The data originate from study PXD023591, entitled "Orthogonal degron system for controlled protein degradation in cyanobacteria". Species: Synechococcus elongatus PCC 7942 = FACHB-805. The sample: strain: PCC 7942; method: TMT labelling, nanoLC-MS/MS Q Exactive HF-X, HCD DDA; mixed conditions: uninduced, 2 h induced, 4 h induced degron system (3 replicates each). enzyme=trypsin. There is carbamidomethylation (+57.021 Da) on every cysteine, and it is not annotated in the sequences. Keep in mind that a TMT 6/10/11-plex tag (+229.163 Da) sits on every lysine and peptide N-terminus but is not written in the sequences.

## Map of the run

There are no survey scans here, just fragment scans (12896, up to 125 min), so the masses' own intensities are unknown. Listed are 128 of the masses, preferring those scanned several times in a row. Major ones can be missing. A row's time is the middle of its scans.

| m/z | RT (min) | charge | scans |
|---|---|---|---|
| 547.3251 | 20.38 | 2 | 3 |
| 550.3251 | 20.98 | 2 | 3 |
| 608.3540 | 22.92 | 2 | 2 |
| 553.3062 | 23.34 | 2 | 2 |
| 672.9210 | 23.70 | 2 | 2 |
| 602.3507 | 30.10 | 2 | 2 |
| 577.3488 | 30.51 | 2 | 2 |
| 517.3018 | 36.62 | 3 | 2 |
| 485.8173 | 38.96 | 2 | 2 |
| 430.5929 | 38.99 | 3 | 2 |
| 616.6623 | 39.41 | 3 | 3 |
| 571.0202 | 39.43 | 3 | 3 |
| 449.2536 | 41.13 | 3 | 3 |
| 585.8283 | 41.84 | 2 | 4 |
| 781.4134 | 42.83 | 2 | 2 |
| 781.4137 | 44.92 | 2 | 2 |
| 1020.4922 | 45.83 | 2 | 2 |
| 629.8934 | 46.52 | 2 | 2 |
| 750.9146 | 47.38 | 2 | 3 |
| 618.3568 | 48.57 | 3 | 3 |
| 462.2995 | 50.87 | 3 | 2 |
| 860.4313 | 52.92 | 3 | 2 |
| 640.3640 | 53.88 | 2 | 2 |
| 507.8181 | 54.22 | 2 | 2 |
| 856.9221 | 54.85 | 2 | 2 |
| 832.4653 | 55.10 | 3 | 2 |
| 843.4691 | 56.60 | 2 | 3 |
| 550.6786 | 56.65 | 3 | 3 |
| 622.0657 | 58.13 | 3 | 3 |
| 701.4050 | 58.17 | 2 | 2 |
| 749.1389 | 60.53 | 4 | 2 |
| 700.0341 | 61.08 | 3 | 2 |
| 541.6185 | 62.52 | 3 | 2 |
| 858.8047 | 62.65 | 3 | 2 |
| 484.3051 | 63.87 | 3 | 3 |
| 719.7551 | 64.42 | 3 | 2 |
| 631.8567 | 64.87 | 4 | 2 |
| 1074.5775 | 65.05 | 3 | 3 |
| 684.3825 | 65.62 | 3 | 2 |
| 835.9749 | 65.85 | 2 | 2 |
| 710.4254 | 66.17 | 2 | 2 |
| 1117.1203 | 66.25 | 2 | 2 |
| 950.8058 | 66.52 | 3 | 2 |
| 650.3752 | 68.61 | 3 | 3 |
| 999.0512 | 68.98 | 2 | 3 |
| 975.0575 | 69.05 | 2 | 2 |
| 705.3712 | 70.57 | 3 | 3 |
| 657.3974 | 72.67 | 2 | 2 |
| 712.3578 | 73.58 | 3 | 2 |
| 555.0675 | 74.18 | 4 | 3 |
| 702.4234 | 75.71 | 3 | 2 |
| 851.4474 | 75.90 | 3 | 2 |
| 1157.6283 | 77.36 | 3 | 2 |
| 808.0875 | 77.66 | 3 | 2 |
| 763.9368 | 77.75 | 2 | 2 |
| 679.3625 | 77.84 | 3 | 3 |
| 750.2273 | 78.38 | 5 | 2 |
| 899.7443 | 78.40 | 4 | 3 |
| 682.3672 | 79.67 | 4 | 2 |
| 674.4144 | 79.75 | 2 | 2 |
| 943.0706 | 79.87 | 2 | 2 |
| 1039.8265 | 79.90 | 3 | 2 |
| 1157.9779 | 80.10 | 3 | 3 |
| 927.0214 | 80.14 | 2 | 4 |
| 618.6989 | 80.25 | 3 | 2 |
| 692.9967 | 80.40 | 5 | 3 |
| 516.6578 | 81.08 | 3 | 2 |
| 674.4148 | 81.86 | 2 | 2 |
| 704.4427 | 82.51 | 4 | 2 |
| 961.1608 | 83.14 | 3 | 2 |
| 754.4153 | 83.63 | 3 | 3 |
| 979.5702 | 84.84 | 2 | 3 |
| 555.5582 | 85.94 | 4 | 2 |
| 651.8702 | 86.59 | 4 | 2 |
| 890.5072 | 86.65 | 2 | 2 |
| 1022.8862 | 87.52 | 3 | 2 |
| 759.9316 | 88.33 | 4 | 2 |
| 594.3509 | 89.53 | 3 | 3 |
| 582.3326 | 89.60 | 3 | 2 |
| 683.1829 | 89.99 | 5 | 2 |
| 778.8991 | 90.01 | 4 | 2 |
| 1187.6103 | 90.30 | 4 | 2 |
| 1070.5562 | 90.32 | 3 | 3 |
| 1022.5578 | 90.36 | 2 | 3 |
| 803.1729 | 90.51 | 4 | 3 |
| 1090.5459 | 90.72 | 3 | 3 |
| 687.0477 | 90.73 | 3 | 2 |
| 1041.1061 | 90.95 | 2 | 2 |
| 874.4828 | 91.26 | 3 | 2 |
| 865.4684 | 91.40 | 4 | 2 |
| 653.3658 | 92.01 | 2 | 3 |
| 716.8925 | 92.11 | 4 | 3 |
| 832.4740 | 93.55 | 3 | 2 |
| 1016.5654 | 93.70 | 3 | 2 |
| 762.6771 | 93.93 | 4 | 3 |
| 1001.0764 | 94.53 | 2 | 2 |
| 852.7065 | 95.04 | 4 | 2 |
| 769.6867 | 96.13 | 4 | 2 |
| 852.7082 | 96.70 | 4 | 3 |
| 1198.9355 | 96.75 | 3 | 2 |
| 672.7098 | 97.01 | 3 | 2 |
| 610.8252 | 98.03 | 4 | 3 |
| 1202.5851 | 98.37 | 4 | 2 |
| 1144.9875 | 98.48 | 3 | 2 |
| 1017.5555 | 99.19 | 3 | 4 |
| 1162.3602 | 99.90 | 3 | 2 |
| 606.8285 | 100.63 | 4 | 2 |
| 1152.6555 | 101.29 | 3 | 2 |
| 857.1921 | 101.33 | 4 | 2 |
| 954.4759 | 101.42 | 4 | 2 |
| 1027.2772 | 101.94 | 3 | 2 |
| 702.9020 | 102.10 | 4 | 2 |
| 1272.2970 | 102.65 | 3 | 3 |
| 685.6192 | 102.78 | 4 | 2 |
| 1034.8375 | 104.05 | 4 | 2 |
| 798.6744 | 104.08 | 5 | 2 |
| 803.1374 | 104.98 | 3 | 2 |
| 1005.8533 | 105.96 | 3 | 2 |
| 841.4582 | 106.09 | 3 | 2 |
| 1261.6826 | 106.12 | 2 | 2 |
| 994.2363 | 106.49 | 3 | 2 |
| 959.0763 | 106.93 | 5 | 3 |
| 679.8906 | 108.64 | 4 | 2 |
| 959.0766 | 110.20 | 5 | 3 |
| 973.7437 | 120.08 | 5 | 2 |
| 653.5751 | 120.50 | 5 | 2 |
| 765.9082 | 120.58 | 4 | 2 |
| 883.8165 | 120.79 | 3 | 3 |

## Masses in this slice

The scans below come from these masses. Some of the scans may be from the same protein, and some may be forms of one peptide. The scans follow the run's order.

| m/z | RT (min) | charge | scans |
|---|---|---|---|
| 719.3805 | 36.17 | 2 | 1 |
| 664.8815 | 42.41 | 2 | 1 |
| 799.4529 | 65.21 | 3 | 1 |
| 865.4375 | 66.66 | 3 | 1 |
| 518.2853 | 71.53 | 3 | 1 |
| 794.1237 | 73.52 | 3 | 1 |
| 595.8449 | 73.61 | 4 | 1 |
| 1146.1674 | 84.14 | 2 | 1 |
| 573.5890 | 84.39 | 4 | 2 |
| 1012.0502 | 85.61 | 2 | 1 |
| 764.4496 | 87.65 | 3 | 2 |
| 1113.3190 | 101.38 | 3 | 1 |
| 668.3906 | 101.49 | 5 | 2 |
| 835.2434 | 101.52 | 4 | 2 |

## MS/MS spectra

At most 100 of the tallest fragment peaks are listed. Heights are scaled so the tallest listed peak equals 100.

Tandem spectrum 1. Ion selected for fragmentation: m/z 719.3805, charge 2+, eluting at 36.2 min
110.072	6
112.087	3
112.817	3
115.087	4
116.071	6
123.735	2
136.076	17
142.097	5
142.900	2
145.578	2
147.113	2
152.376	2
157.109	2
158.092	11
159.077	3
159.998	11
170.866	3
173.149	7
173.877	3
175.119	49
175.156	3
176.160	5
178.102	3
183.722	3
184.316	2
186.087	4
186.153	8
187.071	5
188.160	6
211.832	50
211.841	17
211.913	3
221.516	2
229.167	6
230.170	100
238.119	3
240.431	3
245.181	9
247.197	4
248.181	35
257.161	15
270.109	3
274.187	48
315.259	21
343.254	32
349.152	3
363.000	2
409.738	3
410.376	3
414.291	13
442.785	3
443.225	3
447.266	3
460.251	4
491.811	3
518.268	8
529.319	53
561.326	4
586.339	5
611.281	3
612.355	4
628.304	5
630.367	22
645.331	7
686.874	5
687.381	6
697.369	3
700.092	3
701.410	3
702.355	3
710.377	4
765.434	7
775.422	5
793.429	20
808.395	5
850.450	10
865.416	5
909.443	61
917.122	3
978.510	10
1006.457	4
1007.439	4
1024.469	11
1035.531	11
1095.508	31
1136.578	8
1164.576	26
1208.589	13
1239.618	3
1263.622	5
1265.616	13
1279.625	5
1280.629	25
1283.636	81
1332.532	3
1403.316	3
Peptide call: LADTYGQGEVR
Estimated confidence: 0.99
Protein: Ferredoxin--nitrite reductase (nirA, P39661)
Labelled peaks:
* 175.12 = y1
* 274.19 = y2
* 460.25 = y4
* 645.33 = y6
* 808.40 = y7
* 909.44 = y8
* 1024.47 = y9
* 1095.51 = y10
* 343.25 = b1
* 414.29 = b2
* 529.32 = b3
* 630.37 = b4
* 793.43 = b5
* 850.45 = b6
* 978.51 = b7
* 1035.53 = b8
* 1164.58 = b9
* 157.11 = y1-H2O
* 158.09 = y1-NH3
* 257.16 = y2-NH3
* 443.23 = y4-NH3
* 628.30 = y6-NH3
* 1006.46 = y9-H2O
* 1007.44 = y9-NH3
* 612.36 = b4-H2O
* 775.42 = b5-H2O
* 315.26 = a1
* 765.43 = a5
* 1136.58 = a9
* 710.38 = precursor-H2O²⁺
* 159.08 = AD-CO internal
* 186.09 = GQ internal
* 187.07 = AD internal
* 349.15 = YGQ internal
* 112.09 = Imm-R-NH3
* 136.08 = Imm-Y
* 230.17 = cleaved tag

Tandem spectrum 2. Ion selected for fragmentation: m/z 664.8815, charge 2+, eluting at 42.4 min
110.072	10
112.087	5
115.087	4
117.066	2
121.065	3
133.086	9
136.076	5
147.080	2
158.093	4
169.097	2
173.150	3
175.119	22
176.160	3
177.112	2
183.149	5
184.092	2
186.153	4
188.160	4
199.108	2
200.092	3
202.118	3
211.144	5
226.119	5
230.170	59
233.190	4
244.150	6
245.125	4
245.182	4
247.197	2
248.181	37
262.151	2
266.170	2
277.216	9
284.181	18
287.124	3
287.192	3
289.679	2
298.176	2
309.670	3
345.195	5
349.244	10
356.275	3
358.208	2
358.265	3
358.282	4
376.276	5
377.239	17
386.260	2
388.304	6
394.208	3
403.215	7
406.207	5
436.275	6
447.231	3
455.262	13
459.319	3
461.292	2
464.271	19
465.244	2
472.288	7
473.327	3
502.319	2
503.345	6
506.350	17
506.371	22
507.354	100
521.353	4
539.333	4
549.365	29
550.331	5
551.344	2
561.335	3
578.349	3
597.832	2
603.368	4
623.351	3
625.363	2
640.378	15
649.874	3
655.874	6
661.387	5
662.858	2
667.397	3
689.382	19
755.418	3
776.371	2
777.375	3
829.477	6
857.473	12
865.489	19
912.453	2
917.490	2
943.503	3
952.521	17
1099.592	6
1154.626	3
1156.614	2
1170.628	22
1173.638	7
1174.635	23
Peptide call: FSPQPAPLSR
Estimated confidence: 0.99
Protein: Ferredoxin--nitrite reductase (nirA, P39661)
Labelled peaks:
* 175.12 = y1
* 262.15 = y2
* 472.29 = y4
* 640.38 = y6
* 865.49 = y8
* 952.52 = y9
* 377.24 = b1
* 464.27 = b2
* 689.38 = b4
* 857.47 = b6
* 158.09 = y1-NH3
* 245.13 = y2-NH3
* 358.21 = y3-NH3
* 455.26 = y4-NH3
* 623.35 = y6-NH3
* 349.24 = a1
* 436.28 = a2
* 661.39 = a4
* 829.48 = a6
* 655.87 = precursor-H2O²⁺
* 298.18 = PLS internal
* 394.21 = PQPA internal
* 112.09 = Imm-R-NH3
* 230.17 = cleaved tag

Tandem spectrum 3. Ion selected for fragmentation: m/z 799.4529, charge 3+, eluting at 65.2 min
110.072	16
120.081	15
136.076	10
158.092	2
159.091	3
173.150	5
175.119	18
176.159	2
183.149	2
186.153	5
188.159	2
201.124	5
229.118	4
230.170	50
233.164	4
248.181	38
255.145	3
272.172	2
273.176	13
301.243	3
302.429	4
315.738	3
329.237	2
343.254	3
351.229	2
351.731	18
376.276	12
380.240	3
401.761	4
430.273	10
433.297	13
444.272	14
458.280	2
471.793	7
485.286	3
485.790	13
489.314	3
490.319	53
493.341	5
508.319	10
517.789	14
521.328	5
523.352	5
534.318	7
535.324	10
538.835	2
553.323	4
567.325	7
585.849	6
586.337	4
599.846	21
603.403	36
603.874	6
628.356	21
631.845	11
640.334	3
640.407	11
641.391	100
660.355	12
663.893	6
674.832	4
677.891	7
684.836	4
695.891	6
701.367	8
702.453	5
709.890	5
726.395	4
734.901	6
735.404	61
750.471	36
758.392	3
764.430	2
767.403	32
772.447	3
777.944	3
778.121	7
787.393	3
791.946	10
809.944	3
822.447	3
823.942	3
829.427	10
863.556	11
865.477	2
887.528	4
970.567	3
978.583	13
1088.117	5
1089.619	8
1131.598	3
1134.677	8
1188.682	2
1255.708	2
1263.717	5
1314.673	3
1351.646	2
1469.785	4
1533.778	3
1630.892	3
Peptide call: KDGQM[+15.9949]VEGVDIFLGGK
Estimated confidence: 0.99
Protein: Ferredoxin--nitrite reductase (nirA, P39661)
Labelled peaks:
* 376.28 = y1
* 433.30 = y2
* 490.32 = y3
* 603.40 = y4
* 750.47 = y5
* 863.56 = y6
* 978.58 = y7
* 1134.68 = y9
* 1263.72 = y10
* 702.45 = b2
* 351.73 = b2²⁺
* 380.24 = b3²⁺
* 887.53 = b4
* 444.27 = b4²⁺
* 517.79 = b5²⁺
* 567.33 = b6²⁺
* 631.85 = b7²⁺
* 660.36 = b8²⁺
* 709.89 = b9²⁺
* 767.40 = b10²⁺
* 823.94 = b11²⁺
* 1630.89 = y14-CH4SO
* 970.57 = b5-CH4SO
* 1255.71 = b8-CH4SO
* 758.39 = b10-H2O²⁺
* 778.12 = precursor-CH4SO³⁺
* 120.08 = Imm-F
* 230.17 = cleaved tag

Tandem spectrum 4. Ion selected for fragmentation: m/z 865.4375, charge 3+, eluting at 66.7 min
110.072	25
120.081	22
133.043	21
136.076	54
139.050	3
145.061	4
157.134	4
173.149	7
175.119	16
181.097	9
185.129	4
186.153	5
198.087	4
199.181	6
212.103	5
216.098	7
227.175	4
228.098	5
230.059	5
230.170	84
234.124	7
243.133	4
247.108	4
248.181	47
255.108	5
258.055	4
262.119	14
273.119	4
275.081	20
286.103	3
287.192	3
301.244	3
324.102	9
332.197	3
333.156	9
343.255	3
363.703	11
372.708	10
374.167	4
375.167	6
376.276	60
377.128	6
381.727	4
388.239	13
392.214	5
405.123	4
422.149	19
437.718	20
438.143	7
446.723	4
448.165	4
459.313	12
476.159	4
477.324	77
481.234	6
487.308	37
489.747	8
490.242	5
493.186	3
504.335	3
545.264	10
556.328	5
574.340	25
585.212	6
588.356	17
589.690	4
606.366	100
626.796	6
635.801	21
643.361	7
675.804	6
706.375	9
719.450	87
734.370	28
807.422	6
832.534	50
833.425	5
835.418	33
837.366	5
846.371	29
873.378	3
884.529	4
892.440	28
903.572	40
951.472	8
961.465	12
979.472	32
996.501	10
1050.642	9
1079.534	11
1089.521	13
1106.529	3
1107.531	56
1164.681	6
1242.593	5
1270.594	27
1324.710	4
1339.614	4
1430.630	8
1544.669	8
Peptide call: GTVSCTGSQYCNFALIETK
Estimated confidence: 0.99
Protein: Ferredoxin--nitrite reductase (nirA, P39661)
Labelled peaks:
* 376.28 = y1
* 477.32 = y2
* 606.37 = y3
* 719.45 = y4
* 832.53 = y5
* 903.57 = y6
* 1050.64 = y7
* 1164.68 = y8
* 1324.71 = y9
* 287.19 = b1
* 388.24 = b2
* 487.31 = b3
* 574.34 = b4
* 734.37 = b5
* 835.42 = b6
* 892.44 = b7
* 979.47 = b8
* 1107.53 = b9
* 1270.59 = b10
* 1430.63 = b11
* 1544.67 = b12
* 588.36 = y3-H2O
* 556.33 = b4-H2O
* 961.47 = b8-H2O
* 1089.52 = b9-H2O
* 459.31 = a3
* 706.38 = a5
* 807.42 = a6
* 951.47 = a8
* 1079.53 = a9
* 1242.59 = a10
* 145.06 = GS internal
* 157.13 = AL-CO internal
* 185.13 = AL internal
* 198.09 = SQ-H2O internal
* 199.18 = LI-CO internal
* 216.10 = SQ internal
* 227.18 = LI internal
* 234.12 = NF-CO internal
* 243.13 = IE internal
* 255.11 = GSQ-H2O internal
* 262.12 = NF internal
* 273.12 = GSQ internal
* 275.08 = CN internal
* 324.10 = YC internal
* 332.20 = FAL internal
* 333.16 = NFA internal
* 374.17 = TGSQ internal
* 422.15 = CNF internal
* 438.14 = YCN internal
* 493.19 = CNFA internal
* 585.21 = YCNF internal
* 120.08 = Imm-F
* 133.04 = Imm-C(cam)
* 136.08 = Imm-Y
* 230.17 = cleaved tag

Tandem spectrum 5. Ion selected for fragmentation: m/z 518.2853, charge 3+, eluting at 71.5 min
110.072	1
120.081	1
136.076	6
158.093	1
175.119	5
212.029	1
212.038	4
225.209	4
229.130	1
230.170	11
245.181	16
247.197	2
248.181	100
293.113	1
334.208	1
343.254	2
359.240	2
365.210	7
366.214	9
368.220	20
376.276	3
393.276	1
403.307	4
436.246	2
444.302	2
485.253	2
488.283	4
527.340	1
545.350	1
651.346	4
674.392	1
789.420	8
Peptide call: LTTEDLYELAR
Estimated confidence: 0.99
Protein: Ferredoxin--nitrite reductase (nirA, P39661)
Labelled peaks:
* 175.12 = y1
* 359.24 = y3
* 488.28 = y4
* 651.35 = y5
* 343.25 = b1
* 444.30 = b2
* 545.35 = b3
* 674.39 = b4
* 789.42 = b5
* 158.09 = y1-NH3
* 229.13 = y2-NH3
* 527.34 = b3-H2O
* 136.08 = Imm-Y
* 230.17 = cleaved tag

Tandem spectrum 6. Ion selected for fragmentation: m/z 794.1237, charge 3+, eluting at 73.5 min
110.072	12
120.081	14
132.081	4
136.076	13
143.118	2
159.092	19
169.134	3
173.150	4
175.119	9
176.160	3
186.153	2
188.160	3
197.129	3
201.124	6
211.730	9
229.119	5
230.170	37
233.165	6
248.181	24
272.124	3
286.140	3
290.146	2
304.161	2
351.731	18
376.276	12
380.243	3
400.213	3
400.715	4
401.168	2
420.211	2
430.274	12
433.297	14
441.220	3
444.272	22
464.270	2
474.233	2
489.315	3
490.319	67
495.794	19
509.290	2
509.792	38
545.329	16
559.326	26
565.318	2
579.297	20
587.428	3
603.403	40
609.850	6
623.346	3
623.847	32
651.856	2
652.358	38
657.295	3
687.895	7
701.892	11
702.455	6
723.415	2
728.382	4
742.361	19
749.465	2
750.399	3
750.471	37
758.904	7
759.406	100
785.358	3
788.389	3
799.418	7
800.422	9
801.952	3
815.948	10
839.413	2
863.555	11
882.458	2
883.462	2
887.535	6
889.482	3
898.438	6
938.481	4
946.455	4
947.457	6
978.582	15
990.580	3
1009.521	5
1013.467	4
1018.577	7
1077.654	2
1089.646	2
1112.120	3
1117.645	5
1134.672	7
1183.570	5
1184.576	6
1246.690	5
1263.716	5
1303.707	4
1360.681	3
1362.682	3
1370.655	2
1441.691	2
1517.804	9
Against scan 3, the neutral mass is about 15.99 Da lighter. The peaks in common include scan 3's y2, y3, y4, y5, y6, y7, y9 and y10. Shifted by that mass, divided by the ion's charge: scan 3's b5²⁺ to 509.79, b6²⁺ to 559.33, b7²⁺ to 623.85, b8²⁺ to 652.36, b9²⁺ to 701.89.
Peptide call: KDGQMVEGVDIFLGGK
Estimated confidence: 0.99
Protein: Ferredoxin--nitrite reductase (nirA, P39661)
Labelled peaks:
* 376.28 = y1
* 433.30 = y2
* 490.32 = y3
* 603.40 = y4
* 750.47 = y5
* 863.56 = y6
* 978.58 = y7
* 1077.65 = y8
* 1134.67 = y9
* 1263.72 = y10
* 587.43 = b1
* 702.46 = b2
* 351.73 = b2²⁺
* 380.24 = b3²⁺
* 887.54 = b4
* 444.27 = b4²⁺
* 1018.58 = b5
* 509.79 = b5²⁺
* 1117.65 = b6
* 559.33 = b6²⁺
* 1246.69 = b7
* 623.85 = b7²⁺
* 1303.71 = b8
* 652.36 = b8²⁺
* 701.89 = b9²⁺
* 1517.80 = b10
* 759.41 = b10²⁺
* 815.95 = b11²⁺
* 889.48 = b12²⁺
* 750.40 = b10-H2O²⁺
* 990.58 = a5
* 1089.65 = a6
* 201.12 = VE-CO internal
* 229.12 = VE internal
* 272.12 = GVD internal
* 286.14 = VEG internal
* 401.17 = EGVD internal
* 120.08 = Imm-F
* 230.17 = cleaved tag
Probably co-isolated: SFDYPVAWGIDLQSEHER/3 at m/z 793.39, with y1 175.12, y2 304.16, y3 441.22, b2 464.27, b3 579.30, y5 657.30, b4 742.36, y6 785.36, b5 839.41, y7 898.44, b6 938.48, b7 1009.52, y8 1013.47, y10 1183.57

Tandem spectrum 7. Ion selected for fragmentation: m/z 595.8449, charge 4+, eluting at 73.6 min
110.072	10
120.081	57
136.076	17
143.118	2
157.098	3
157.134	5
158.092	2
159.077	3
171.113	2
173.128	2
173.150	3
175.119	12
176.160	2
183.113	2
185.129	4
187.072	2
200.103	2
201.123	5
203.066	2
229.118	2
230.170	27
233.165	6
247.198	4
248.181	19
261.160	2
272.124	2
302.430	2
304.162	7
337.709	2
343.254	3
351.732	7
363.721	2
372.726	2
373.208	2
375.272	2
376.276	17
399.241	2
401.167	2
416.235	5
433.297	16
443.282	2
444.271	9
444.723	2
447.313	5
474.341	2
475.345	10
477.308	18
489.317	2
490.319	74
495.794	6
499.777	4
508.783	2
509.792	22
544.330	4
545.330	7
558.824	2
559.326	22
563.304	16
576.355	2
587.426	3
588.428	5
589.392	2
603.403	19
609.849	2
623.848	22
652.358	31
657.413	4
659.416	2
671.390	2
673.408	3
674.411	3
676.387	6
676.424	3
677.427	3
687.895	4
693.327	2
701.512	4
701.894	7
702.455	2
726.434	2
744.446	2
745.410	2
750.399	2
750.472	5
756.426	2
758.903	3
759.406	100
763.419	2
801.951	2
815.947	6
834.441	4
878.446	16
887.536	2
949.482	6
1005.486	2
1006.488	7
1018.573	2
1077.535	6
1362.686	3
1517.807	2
The same neutral mass as scan 6, at another charge and at about the same time. The peaks in common include that scan's b10, b10²⁺, b11²⁺, y1, y2, y3, y4 and y5.
Peptide call: KDGQMVEGVDIFLGGK
Estimated confidence: 0.99
Protein: Ferredoxin--nitrite reductase (nirA, P39661)
Labelled peaks:
* 376.28 = y1
* 433.30 = y2
* 490.32 = y3
* 603.40 = y4
* 750.47 = y5
* 587.43 = b1
* 702.46 = b2
* 351.73 = b2²⁺
* 887.54 = b4
* 444.27 = b4²⁺
* 1018.57 = b5
* 509.79 = b5²⁺
* 559.33 = b6²⁺
* 623.85 = b7²⁺
* 652.36 = b8²⁺
* 701.89 = b9²⁺
* 1517.81 = b10
* 759.41 = b10²⁺
* 815.95 = b11²⁺
* 750.40 = b10-H2O²⁺
* 143.12 = LG-CO internal
* 157.10 = GV internal
* 159.08 = EG-CO internal
* 171.11 = LG internal
* 187.07 = EG internal
* 201.12 = VE-CO internal
* 229.12 = VE internal
* 233.17 = IF-CO internal
* 261.16 = IF internal
* 272.12 = GVD internal
* 401.17 = EGVD internal
* 120.08 = Imm-F
* 230.17 = cleaved tag
Probably co-isolated: AAATISANSALIVK/3 at m/z 596.71, with b3 443.28, y2 475.35, b4 544.33, y3 588.43, b5 657.41, y4 701.51, b6 744.45

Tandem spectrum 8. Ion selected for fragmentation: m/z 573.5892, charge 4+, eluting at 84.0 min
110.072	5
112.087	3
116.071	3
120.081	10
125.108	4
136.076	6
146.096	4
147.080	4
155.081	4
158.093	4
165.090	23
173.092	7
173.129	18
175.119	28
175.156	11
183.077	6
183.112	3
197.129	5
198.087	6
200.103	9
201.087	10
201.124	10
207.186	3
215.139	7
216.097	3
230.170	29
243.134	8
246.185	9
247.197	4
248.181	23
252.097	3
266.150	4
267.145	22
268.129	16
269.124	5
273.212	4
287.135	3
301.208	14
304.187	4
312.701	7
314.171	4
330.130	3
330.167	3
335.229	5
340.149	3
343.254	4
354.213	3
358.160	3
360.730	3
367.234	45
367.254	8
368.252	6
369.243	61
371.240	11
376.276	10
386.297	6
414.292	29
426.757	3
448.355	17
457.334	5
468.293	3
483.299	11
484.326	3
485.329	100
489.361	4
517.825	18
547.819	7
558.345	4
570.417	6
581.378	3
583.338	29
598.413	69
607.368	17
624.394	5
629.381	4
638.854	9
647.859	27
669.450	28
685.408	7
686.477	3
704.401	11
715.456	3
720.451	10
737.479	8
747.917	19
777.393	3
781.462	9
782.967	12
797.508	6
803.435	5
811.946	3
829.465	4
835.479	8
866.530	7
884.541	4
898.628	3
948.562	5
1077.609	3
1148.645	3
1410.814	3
Peptide call: AIAIAQSLEAELDLPRPVR
Estimated confidence: 0.99
Protein: Ferredoxin--nitrite reductase (nirA, P39661)
Labelled peaks:
* 175.12 = y1
* 371.24 = y3
* 624.39 = y5
* 312.70 = y5²⁺
* 737.48 = y6
* 369.24 = y6²⁺
* 426.76 = y7²⁺
* 483.30 = y8²⁺
* 547.82 = y9²⁺
* 583.34 = y10²⁺
* 647.86 = y11²⁺
* 704.40 = y12²⁺
* 747.92 = y13²⁺
* 811.95 = y14²⁺
* 301.21 = b1
* 414.29 = b2
* 485.33 = b3
* 598.41 = b4
* 669.45 = b5
* 797.51 = b6
* 884.54 = b7
* 158.09 = y1-NH3
* 354.21 = y3-NH3
* 607.37 = y5-NH3
* 304.19 = y5-NH3²⁺
* 720.45 = y6-NH3
* 360.73 = y6-NH3²⁺
* 835.48 = y7-NH3
* 948.56 = y8-NH3
* 1077.61 = y9-NH3
* 1148.65 = y10-NH3
* 638.85 = y11-H2O²⁺
* 803.44 = y14-NH3²⁺
* 866.53 = b7-H2O
* 273.21 = a1
* 386.30 = a2
* 457.33 = a3
* 570.42 = a4
* 173.09 = EA-CO internal
* 173.13 = SL-CO internal
* 183.08 = EA-H2O internal
* 183.11 = SL-H2O internal
* 197.13 = PV internal
* 198.09 = QS-H2O internal
* 200.10 = AQ internal
* 201.09 = EA internal
* 201.12 = SL internal
* 215.14 = LE-CO internal
* 216.10 = QS internal
* 243.13 = LE internal
* 269.12 = AQS-H2O internal
* 287.14 = AQS internal
* 314.17 = LEA internal
* 330.13 = EAE internal
* 330.17 = SLE internal
* 340.15 = ELD-H2O internal
* 358.16 = ELD internal
* 112.09 = Imm-R-NH3
* 230.17 = cleaved tag

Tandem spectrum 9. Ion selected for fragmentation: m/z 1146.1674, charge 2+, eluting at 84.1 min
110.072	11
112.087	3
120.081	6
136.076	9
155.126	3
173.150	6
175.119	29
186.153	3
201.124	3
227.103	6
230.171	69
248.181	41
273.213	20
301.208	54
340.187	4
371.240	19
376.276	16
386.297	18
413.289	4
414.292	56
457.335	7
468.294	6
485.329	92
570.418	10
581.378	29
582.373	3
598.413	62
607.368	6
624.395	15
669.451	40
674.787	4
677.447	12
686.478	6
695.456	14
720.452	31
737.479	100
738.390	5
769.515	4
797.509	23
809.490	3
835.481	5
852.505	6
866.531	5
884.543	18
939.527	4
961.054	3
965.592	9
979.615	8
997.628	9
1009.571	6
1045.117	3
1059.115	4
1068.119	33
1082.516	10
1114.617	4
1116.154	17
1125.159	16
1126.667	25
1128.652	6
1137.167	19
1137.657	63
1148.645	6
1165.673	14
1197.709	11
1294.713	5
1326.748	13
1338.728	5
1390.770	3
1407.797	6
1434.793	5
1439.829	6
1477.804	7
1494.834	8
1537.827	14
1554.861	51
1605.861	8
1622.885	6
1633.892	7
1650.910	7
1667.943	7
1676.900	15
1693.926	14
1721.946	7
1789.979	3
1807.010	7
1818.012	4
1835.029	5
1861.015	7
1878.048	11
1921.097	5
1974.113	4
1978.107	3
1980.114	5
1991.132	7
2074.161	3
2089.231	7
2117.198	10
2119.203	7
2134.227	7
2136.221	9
Same neutral mass as scan 8, in a different charge state and at about the same time. Recurring here: scan 8's b4, b5, b6, b7, y1, y3, y5 and y6.
Peptide call: AIAIAQSLEAELDLPRPVR
Estimated confidence: 0.99
Protein: Ferredoxin--nitrite reductase (nirA, P39661)
Labelled peaks:
* 175.12 = y1
* 371.24 = y3
* 624.40 = y5
* 737.48 = y6
* 852.51 = y7
* 965.59 = y8
* 1165.67 = y10
* 1294.71 = y11
* 1407.80 = y12
* 1494.83 = y13
* 1622.89 = y14
* 1693.93 = y15
* 1807.01 = y16
* 1878.05 = y17
* 939.53 = y17²⁺
* 1991.13 = y18
* 301.21 = b1
* 414.29 = b2
* 485.33 = b3
* 598.41 = b4
* 669.45 = b5
* 797.51 = b6
* 884.54 = b7
* 997.63 = b8
* 1126.67 = b9
* 1197.71 = b10
* 1326.75 = b11
* 1439.83 = b12
* 1554.86 = b13
* 1667.94 = b14
* 1921.10 = b16
* 961.05 = b16²⁺
* 1009.57 = b17²⁺
* 1059.12 = b18²⁺
* 607.37 = y5-NH3
* 720.45 = y6-NH3
* 835.48 = y7-NH3
* 1148.65 = y10-NH3
* 1390.77 = y12-NH3
* 1477.80 = y13-NH3
* 1605.86 = y14-NH3
* 1676.90 = y15-NH3
* 1789.98 = y16-NH3
* 1861.02 = y17-NH3
* 1974.11 = y18-NH3
* 866.53 = b7-H2O
* 979.62 = b8-H2O
* 1537.83 = b13-NH3
* 1650.91 = b14-NH3
* 273.21 = a1
* 386.30 = a2
* 457.34 = a3
* 570.42 = a4
* 769.52 = a6
* 1137.17 = precursor-H2O²⁺
* 1137.66 = precursor-NH3²⁺
* 201.12 = SL internal
* 112.09 = Imm-R-NH3
* 230.17 = cleaved tag

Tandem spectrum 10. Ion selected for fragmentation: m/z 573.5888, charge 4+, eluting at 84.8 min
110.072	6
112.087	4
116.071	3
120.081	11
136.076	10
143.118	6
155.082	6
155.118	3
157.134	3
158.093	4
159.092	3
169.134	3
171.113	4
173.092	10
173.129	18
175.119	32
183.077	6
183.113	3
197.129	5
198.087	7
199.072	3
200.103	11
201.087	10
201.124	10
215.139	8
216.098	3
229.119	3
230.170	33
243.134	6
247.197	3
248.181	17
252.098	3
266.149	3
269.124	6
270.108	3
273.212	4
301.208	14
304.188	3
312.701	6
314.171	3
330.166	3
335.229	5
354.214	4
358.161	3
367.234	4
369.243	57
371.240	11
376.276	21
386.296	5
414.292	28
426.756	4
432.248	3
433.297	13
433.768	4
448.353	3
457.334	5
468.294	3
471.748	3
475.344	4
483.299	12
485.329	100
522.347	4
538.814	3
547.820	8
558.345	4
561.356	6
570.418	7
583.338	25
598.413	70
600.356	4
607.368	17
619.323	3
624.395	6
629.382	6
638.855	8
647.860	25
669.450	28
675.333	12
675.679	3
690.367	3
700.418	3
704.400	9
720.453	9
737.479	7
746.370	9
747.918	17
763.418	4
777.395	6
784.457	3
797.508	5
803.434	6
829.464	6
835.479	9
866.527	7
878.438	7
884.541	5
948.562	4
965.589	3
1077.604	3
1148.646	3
The same precursor as scan 8. Recurring here: that scan's y6²⁺, y7²⁺, y8²⁺, y9²⁺, y10²⁺, y11²⁺, y12²⁺ and y13²⁺.
Peptide call: AIAIAQSLEAELDLPRPVR
Estimated confidence: 0.99
Protein: Ferredoxin--nitrite reductase (nirA, P39661)
Labelled peaks:
* 175.12 = y1
* 371.24 = y3
* 624.40 = y5
* 312.70 = y5²⁺
* 737.48 = y6
* 369.24 = y6²⁺
* 426.76 = y7²⁺
* 965.59 = y8
* 483.30 = y8²⁺
* 547.82 = y9²⁺
* 583.34 = y10²⁺
* 647.86 = y11²⁺
* 704.40 = y12²⁺
* 747.92 = y13²⁺
* 301.21 = b1
* 414.29 = b2
* 485.33 = b3
* 598.41 = b4
* 669.45 = b5
* 797.51 = b6
* 884.54 = b7
* 158.09 = y1-NH3
* 354.21 = y3-NH3
* 607.37 = y5-NH3
* 304.19 = y5-NH3²⁺
* 720.45 = y6-NH3
* 835.48 = y7-NH3
* 948.56 = y8-NH3
* 1077.60 = y9-NH3
* 538.81 = y9-H2O²⁺
* 1148.65 = y10-NH3
* 638.86 = y11-H2O²⁺
* 803.43 = y14-NH3²⁺
* 866.53 = b7-H2O
* 273.21 = a1
* 386.30 = a2
* 457.33 = a3
* 570.42 = a4
* 169.13 = PV-CO internal
* 173.09 = EA-CO internal
* 173.13 = SL-CO internal
* 183.08 = EA-H2O internal
* 183.11 = SL-H2O internal
* 197.13 = PV internal
* 198.09 = QS-H2O internal
* 200.10 = AQ internal
* 201.09 = EA internal
* 201.12 = SL internal
* 215.14 = LE-CO internal
* 216.10 = QS internal
* 229.12 = LD internal
* 243.13 = LE internal
* 314.17 = LEA internal
* 330.17 = SLE internal
* 358.16 = ELD internal
* 112.09 = Imm-R-NH3
* 230.17 = cleaved tag

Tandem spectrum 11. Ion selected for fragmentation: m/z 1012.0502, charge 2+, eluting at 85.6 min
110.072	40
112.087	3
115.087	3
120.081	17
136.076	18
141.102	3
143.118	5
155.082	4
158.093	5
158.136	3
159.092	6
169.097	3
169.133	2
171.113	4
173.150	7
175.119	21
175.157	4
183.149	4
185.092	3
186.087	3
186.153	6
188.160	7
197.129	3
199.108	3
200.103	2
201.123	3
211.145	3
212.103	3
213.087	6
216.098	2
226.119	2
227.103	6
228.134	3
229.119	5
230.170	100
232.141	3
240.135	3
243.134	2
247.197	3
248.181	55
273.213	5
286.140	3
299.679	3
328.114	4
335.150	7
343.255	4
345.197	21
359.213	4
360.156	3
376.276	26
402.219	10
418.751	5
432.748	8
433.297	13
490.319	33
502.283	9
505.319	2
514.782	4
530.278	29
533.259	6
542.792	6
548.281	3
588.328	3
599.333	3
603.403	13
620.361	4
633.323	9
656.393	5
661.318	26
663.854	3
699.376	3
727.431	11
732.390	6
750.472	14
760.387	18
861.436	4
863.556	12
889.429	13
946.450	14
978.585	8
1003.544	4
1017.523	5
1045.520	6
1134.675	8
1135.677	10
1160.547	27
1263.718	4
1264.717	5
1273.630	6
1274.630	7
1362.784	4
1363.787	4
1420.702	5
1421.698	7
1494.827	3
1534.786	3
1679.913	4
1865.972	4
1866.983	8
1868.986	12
Against scan 6, this peptide measures about 357.26 Da lighter. Shared peaks include scan 6's y2, y3, y4, y5, y6, y7, y9 and y10. Moved by the same mass: scan 6's b2 to 345.20 (b1 here), b4 to 530.28 (b3 here), b5 to 661.32 (b4 here), b6 to 760.39 (b5 here), b7 to 889.43 (b6 here).
Peptide call: DGQMVEGVDIFLGGK
Estimated confidence: 0.99
Protein: Ferredoxin--nitrite reductase (nirA, P39661)
Labelled peaks:
* 376.28 = y1
* 433.30 = y2
* 490.32 = y3
* 603.40 = y4
* 750.47 = y5
* 863.56 = y6
* 978.59 = y7
* 1134.68 = y9
* 1263.72 = y10
* 1362.78 = y11
* 345.20 = b1
* 402.22 = b2
* 530.28 = b3
* 661.32 = b4
* 760.39 = b5
* 889.43 = b6
* 946.45 = b7
* 1045.52 = b8
* 1160.55 = b9
* 1273.63 = b10
* 1420.70 = b11
* 502.28 = a3
* 633.32 = a4
* 732.39 = a5
* 861.44 = a6
* 1017.52 = a8
* 1003.54 = precursor-NH3²⁺
* 228.13 = LGG internal
* 286.14 = VEG internal
* 360.16 = MVE internal
* 120.08 = Imm-F
* 230.17 = cleaved tag
* 1135.68 = y9+i
* 1264.72 = y10+i
* 1274.63 = b10+i
* 1363.79 = y11+i
* 1421.70 = b11+i

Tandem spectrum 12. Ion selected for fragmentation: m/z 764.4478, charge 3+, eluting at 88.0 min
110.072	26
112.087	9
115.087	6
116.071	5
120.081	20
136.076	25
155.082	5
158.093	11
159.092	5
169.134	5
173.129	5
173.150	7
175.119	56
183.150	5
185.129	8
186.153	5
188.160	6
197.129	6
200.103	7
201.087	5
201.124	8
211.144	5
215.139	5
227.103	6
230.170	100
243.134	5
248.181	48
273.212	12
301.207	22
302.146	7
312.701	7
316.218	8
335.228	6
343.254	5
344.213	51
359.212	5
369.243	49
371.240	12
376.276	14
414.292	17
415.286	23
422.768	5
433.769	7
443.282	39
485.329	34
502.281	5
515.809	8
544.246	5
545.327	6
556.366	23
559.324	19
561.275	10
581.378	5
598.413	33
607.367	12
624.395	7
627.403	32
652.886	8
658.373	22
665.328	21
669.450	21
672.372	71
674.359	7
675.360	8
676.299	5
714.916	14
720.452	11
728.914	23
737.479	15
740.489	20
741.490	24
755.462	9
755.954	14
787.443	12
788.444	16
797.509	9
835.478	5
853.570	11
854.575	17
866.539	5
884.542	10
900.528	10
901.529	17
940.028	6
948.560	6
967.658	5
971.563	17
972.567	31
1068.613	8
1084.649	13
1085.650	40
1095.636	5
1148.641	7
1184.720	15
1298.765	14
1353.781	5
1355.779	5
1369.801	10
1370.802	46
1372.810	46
Same neutral mass as scan 9, in a different charge state, but 4 min later. The peaks in common include that scan's b4, b5, b6, b7, y1, y3, y5 and y6.
Peptide call: AIAIAQSLEAELDLPRPVR
Estimated confidence: 0.99
Protein: Ferredoxin--nitrite reductase (nirA, P39661)
Labelled peaks:
* 175.12 = y1
* 371.24 = y3
* 624.40 = y5
* 312.70 = y5²⁺
* 737.48 = y6
* 369.24 = y6²⁺
* 301.21 = b1
* 414.29 = b2
* 485.33 = b3
* 598.41 = b4
* 669.45 = b5
* 797.51 = b6
* 884.54 = b7
* 158.09 = y1-NH3
* 607.37 = y5-NH3
* 720.45 = y6-NH3
* 835.48 = y7-NH3
* 948.56 = y8-NH3
* 1148.64 = y10-NH3
* 273.21 = a1
* 112.09 = Imm-R-NH3
* 230.17 = cleaved tag

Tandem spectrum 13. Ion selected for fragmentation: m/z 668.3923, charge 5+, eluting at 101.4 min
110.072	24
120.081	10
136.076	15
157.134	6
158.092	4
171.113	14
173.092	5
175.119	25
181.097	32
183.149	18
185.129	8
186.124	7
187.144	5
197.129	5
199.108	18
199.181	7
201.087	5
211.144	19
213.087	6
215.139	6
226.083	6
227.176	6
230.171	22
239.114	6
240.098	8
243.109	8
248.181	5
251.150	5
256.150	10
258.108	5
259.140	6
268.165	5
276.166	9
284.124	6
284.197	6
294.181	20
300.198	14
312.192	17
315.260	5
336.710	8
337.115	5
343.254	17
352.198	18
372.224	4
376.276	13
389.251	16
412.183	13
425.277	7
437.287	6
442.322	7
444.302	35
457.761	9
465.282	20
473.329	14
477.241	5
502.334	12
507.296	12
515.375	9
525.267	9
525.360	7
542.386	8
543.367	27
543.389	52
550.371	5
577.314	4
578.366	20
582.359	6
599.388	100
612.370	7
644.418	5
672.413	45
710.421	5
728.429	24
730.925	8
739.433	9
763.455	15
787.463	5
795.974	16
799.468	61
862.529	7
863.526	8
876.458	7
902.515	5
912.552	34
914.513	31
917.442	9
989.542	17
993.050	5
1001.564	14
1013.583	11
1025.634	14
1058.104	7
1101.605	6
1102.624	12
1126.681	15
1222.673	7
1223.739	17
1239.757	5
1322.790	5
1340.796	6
Peptide call: LTVEQNVILTHIPDAQLPTLLAEPLLTR
Estimated confidence: 0.99
Protein: Ferredoxin--nitrite reductase (nirA, P39661)
Labelled peaks:
* 175.12 = y1
* 276.17 = y2
* 389.25 = y3
* 502.33 = y4
* 599.39 = y5
* 300.20 = y5²⁺
* 728.43 = y6
* 799.47 = y7
* 912.55 = y8
* 1025.63 = y9
* 1223.74 = y11
* 612.37 = y11²⁺
* 343.25 = b1
* 444.30 = b2
* 543.37 = b3
* 672.41 = b4
* 914.51 = b6
* 1013.58 = b7
* 1239.76 = b9
* 1340.80 = b10
* 739.43 = b11²⁺
* 795.97 = b12²⁺
* 1001.56 = b16²⁺
* 1058.10 = b17²⁺
* 158.09 = y1-NH3
* 259.14 = y2-NH3
* 372.22 = y3-NH3
* 186.12 = y3-H2O²⁺
* 582.36 = y5-NH3
* 710.42 = y6-H2O
* 525.36 = b3-H2O
* 1322.79 = b10-H2O
* 730.93 = b11-NH3²⁺
* 787.46 = b12-NH3²⁺
* 993.05 = b16-NH3²⁺
* 315.26 = a1
* 515.38 = a3
* 644.42 = a4
* 157.13 = LA-CO internal
* 171.11 = PT-CO internal
* 173.09 = AE-CO internal
* 181.10 = PT-H2O internal
* 183.15 = IP-CO internal
* 185.13 = LA internal
* 187.14 = LT-CO internal
* 197.13 = LT-H2O internal
* 199.11 = PT internal
* 199.18 = IL-CO internal
* 201.09 = AE internal
* 211.14 = IP internal
* 213.09 = PD internal
* 215.14 = LT internal
* 227.18 = IL internal
* 239.11 = TH internal
* 240.10 = EQ-H2O internal
* 243.11 = QN internal
* 251.15 = HI internal
* 258.11 = EQ internal
* 284.12 = PDA internal
* 294.18 = LPT-H2O internal
* 312.19 = LPT internal
* 352.20 = LTH internal
* 412.18 = PDAQ internal
* 425.28 = LPTL internal
* 465.28 = ILTH internal
* 525.27 = PDAQL internal
* 110.07 = Imm-H
* 230.17 = cleaved tag

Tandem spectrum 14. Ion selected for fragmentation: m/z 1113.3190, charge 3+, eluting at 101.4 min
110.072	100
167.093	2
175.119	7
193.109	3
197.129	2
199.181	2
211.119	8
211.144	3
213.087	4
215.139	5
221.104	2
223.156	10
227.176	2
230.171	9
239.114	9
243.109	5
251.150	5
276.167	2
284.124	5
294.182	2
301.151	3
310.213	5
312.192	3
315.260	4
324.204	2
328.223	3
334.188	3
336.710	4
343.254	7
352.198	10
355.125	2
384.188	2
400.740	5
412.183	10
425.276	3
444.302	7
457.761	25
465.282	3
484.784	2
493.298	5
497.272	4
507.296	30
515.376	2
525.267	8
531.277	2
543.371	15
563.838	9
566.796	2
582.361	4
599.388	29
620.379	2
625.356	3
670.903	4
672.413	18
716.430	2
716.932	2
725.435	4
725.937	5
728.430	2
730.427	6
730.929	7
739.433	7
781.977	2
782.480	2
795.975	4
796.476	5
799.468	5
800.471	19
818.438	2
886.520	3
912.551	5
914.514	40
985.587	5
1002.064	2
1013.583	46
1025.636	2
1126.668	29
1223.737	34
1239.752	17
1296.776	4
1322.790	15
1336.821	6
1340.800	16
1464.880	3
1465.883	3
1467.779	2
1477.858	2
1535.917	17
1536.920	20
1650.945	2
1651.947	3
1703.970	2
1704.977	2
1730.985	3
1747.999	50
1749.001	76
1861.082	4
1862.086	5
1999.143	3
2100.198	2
The same neutral mass as scan 13, at another charge and at about the same time. Shared peaks include that scan's y1, y2, y5, y6, y7, y8, y9 and y11.
Peptide call: LTVEQNVILTHIPDAQLPTLLAEPLLTR
Estimated confidence: 0.95
Protein: Ferredoxin--nitrite reductase (nirA, P39661)
Labelled peaks:
* 175.12 = y1
* 276.17 = y2
* 599.39 = y5
* 728.43 = y6
* 799.47 = y7
* 912.55 = y8
* 1025.64 = y9
* 1223.74 = y11
* 1336.82 = y12
* 1464.88 = y13
* 1535.92 = y14
* 1650.95 = y15
* 1748.00 = y16
* 1861.08 = y17
* 343.25 = b1
* 444.30 = b2
* 543.37 = b3
* 672.41 = b4
* 800.47 = b5
* 914.51 = b6
* 1013.58 = b7
* 1126.67 = b8
* 1239.75 = b9
* 1340.80 = b10
* 1477.86 = b11
* 739.43 = b11²⁺
* 795.98 = b12²⁺
* 582.36 = y5-NH3
* 1730.99 = y16-NH3
* 1322.79 = b10-H2O
* 730.43 = b11-H2O²⁺
* 315.26 = a1
* 515.38 = a3
* 886.52 = a6
* 985.59 = a7
* 197.13 = LT-H2O internal
* 199.18 = IL-CO internal
* 211.12 = TH-CO internal
* 211.14 = IP internal
* 213.09 = PD internal
* 215.14 = LT internal
* 221.10 = TH-H2O internal
* 223.16 = HI-CO internal
* 227.18 = IL internal
* 239.11 = TH internal
* 243.11 = QN internal
* 251.15 = HI internal
* 284.12 = PDA internal
* 294.18 = LPT-H2O internal
* 310.21 = ILT-H2O internal
* 312.19 = LPT internal
* 328.22 = ILT internal
* 334.19 = LTH-H2O internal
* 352.20 = LTH internal
* 412.18 = PDAQ internal
* 425.28 = LPTL internal
* 465.28 = ILTH internal
* 525.27 = PDAQL internal
* 625.36 = PTLLAE internal
* 110.07 = Imm-H
* 230.17 = cleaved tag
* 730.93 = b11-H2O²⁺+i
* 796.48 = b12²⁺+i
* 1465.88 = y13+i
* 1536.92 = y14+i
* 1651.95 = y15+i
* 1749.00 = y16+i
* 1862.09 = y17+i

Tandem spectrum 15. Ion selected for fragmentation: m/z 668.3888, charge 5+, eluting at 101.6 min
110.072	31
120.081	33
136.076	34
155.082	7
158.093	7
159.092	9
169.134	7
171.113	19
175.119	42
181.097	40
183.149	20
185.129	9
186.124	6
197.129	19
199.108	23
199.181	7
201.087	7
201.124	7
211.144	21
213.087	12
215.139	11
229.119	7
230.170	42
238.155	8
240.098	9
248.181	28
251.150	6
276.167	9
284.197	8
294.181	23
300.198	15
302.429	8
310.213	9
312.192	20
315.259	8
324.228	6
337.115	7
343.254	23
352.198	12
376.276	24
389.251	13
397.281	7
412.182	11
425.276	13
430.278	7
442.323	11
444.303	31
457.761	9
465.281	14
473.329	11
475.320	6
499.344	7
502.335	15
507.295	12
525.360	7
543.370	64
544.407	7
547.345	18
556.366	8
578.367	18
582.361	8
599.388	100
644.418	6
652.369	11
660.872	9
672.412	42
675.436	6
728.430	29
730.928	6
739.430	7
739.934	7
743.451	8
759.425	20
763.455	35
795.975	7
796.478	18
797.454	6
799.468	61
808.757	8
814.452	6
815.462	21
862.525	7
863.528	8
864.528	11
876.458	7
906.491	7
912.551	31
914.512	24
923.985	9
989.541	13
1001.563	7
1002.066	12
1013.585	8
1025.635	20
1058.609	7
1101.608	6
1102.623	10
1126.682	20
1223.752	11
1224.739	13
The same precursor as scan 13 and at about the same time. Recurring here: that scan's y3, y4, y5, y5²⁺, y6, y7, y8 and y9.
Peptide call: LTVEQNVILTHIPDAQLPTLLAEPLLTR
Estimated confidence: 0.99
Protein: Ferredoxin--nitrite reductase (nirA, P39661)
Labelled peaks:
* 175.12 = y1
* 276.17 = y2
* 389.25 = y3
* 502.34 = y4
* 599.39 = y5
* 300.20 = y5²⁺
* 728.43 = y6
* 799.47 = y7
* 912.55 = y8
* 1025.64 = y9
* 343.25 = b1
* 444.30 = b2
* 543.37 = b3
* 672.41 = b4
* 914.51 = b6
* 1013.59 = b7
* 739.43 = b11²⁺
* 795.98 = b12²⁺
* 1001.56 = b16²⁺
* 158.09 = y1-NH3
* 186.12 = y3-H2O²⁺
* 582.36 = y5-NH3
* 525.36 = b3-H2O
* 315.26 = a1
* 644.42 = a4
* 171.11 = PT-CO internal
* 181.10 = PT-H2O internal
* 183.15 = IP-CO internal
* 185.13 = LA internal
* 197.13 = LT-H2O internal
* 199.11 = PT internal
* 201.09 = AE internal
* 201.12 = TV internal
* 211.14 = IP internal
* 213.09 = PD internal
* 215.14 = LT internal
* 229.12 = VE internal
* 251.15 = HI internal
* 294.18 = LPT-H2O internal
* 312.19 = LPT internal
* 324.23 = PLL internal
* 352.20 = LTH internal
* 412.18 = PDAQ internal
* 425.28 = LPTL internal
* 465.28 = ILTH internal
* 110.07 = Imm-H
* 230.17 = cleaved tag
* 739.93 = b11²⁺+i
* 1002.07 = b16²⁺+i

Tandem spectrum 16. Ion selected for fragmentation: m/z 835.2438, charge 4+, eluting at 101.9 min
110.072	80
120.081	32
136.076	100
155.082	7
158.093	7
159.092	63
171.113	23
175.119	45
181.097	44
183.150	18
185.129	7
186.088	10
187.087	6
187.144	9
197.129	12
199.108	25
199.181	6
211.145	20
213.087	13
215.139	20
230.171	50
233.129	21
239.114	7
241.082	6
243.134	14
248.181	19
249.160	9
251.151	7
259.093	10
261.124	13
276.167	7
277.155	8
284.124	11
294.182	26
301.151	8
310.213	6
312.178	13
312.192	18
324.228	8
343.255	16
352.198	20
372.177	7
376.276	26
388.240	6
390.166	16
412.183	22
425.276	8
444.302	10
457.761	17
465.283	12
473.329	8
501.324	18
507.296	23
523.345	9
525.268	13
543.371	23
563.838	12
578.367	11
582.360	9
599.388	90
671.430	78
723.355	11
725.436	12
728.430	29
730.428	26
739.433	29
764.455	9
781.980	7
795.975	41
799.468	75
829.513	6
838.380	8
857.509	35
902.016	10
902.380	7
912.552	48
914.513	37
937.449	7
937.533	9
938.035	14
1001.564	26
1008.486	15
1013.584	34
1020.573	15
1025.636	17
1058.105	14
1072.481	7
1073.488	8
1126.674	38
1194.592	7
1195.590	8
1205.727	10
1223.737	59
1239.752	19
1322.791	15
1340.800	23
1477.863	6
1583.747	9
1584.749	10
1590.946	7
Same neutral mass as scan 14, at another charge. Recurring here: scan 14's y1, y2, y5, y6, y7, y8, y9 and y11.
Peptide call: LTVEQNVILTHIPDAQLPTLLAEPLLTR
Estimated confidence: 0.95
Protein: Ferredoxin--nitrite reductase (nirA, P39661)
Labelled peaks:
* 175.12 = y1
* 276.17 = y2
* 599.39 = y5
* 728.43 = y6
* 799.47 = y7
* 912.55 = y8
* 1025.64 = y9
* 1223.74 = y11
* 343.26 = b1
* 444.30 = b2
* 543.37 = b3
* 914.51 = b6
* 1013.58 = b7
* 1126.67 = b8
* 1239.75 = b9
* 1340.80 = b10
* 1477.86 = b11
* 739.43 = b11²⁺
* 1590.95 = b12
* 795.98 = b12²⁺
* 902.02 = b14²⁺
* 937.53 = b15²⁺
* 1001.56 = b16²⁺
* 1058.11 = b17²⁺
* 158.09 = y1-NH3
* 582.36 = y5-NH3
* 1205.73 = y11-H2O
* 1322.79 = b10-H2O
* 730.43 = b11-H2O²⁺
* 171.11 = PT-CO internal
* 181.10 = PT-H2O internal
* 183.15 = IP-CO internal
* 185.13 = LA internal
* 187.14 = LT-CO internal
* 197.13 = LT-H2O internal
* 199.11 = PT internal
* 211.15 = IP internal
* 213.09 = PD internal
* 215.14 = LT internal
* 239.11 = TH internal
* 251.15 = HI internal
* 284.12 = PDA internal
* 294.18 = LPT-H2O internal
* 312.19 = LPT internal
* 324.23 = PLL internal
* 352.20 = LTH internal
* 412.18 = PDAQ internal
* 425.28 = LPTL internal
* 465.28 = ILTH internal
* 525.27 = PDAQL internal
* 110.07 = Imm-H
* 230.17 = cleaved tag
* 938.04 = b15²⁺+i

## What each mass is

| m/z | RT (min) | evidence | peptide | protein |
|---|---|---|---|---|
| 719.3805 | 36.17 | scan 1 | LADTYGQGEVR | nirA |
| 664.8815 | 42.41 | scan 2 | FSPQPAPLSR | nirA |
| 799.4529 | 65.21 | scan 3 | KDGQM[+15.9949]VEGVDIFLGGK | nirA |
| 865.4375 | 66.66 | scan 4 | GTVSCTGSQYCNFALIETK | nirA |
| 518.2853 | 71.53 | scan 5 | LTTEDLYELAR | nirA |
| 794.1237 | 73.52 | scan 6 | KDGQMVEGVDIFLGGK | nirA |
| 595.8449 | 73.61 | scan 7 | KDGQMVEGVDIFLGGK | nirA |
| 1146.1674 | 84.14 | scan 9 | AIAIAQSLEAELDLPRPVR | nirA |
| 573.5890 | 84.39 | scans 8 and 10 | AIAIAQSLEAELDLPRPVR | nirA |
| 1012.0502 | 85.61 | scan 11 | DGQMVEGVDIFLGGK | nirA |
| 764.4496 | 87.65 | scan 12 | AIAIAQSLEAELDLPRPVR | nirA |
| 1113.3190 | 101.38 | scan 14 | LTVEQNVILTHIPDAQLPTLLAEPLLTR | nirA |
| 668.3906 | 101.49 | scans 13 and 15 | LTVEQNVILTHIPDAQLPTLLAEPLLTR | nirA |
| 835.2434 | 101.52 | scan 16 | LTVEQNVILTHIPDAQLPTLLAEPLLTR | nirA |

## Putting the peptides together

- Scans 1, 2, 3, 4, 5, 6, 7, 8, 9, 10, 11, 12, 13, 14, 15 and 16: 8 peptides of Ferredoxin--nitrite reductase (nirA, P39661). These scans cover residues 332-410, 413-431 and 458-473 of its 512 residues.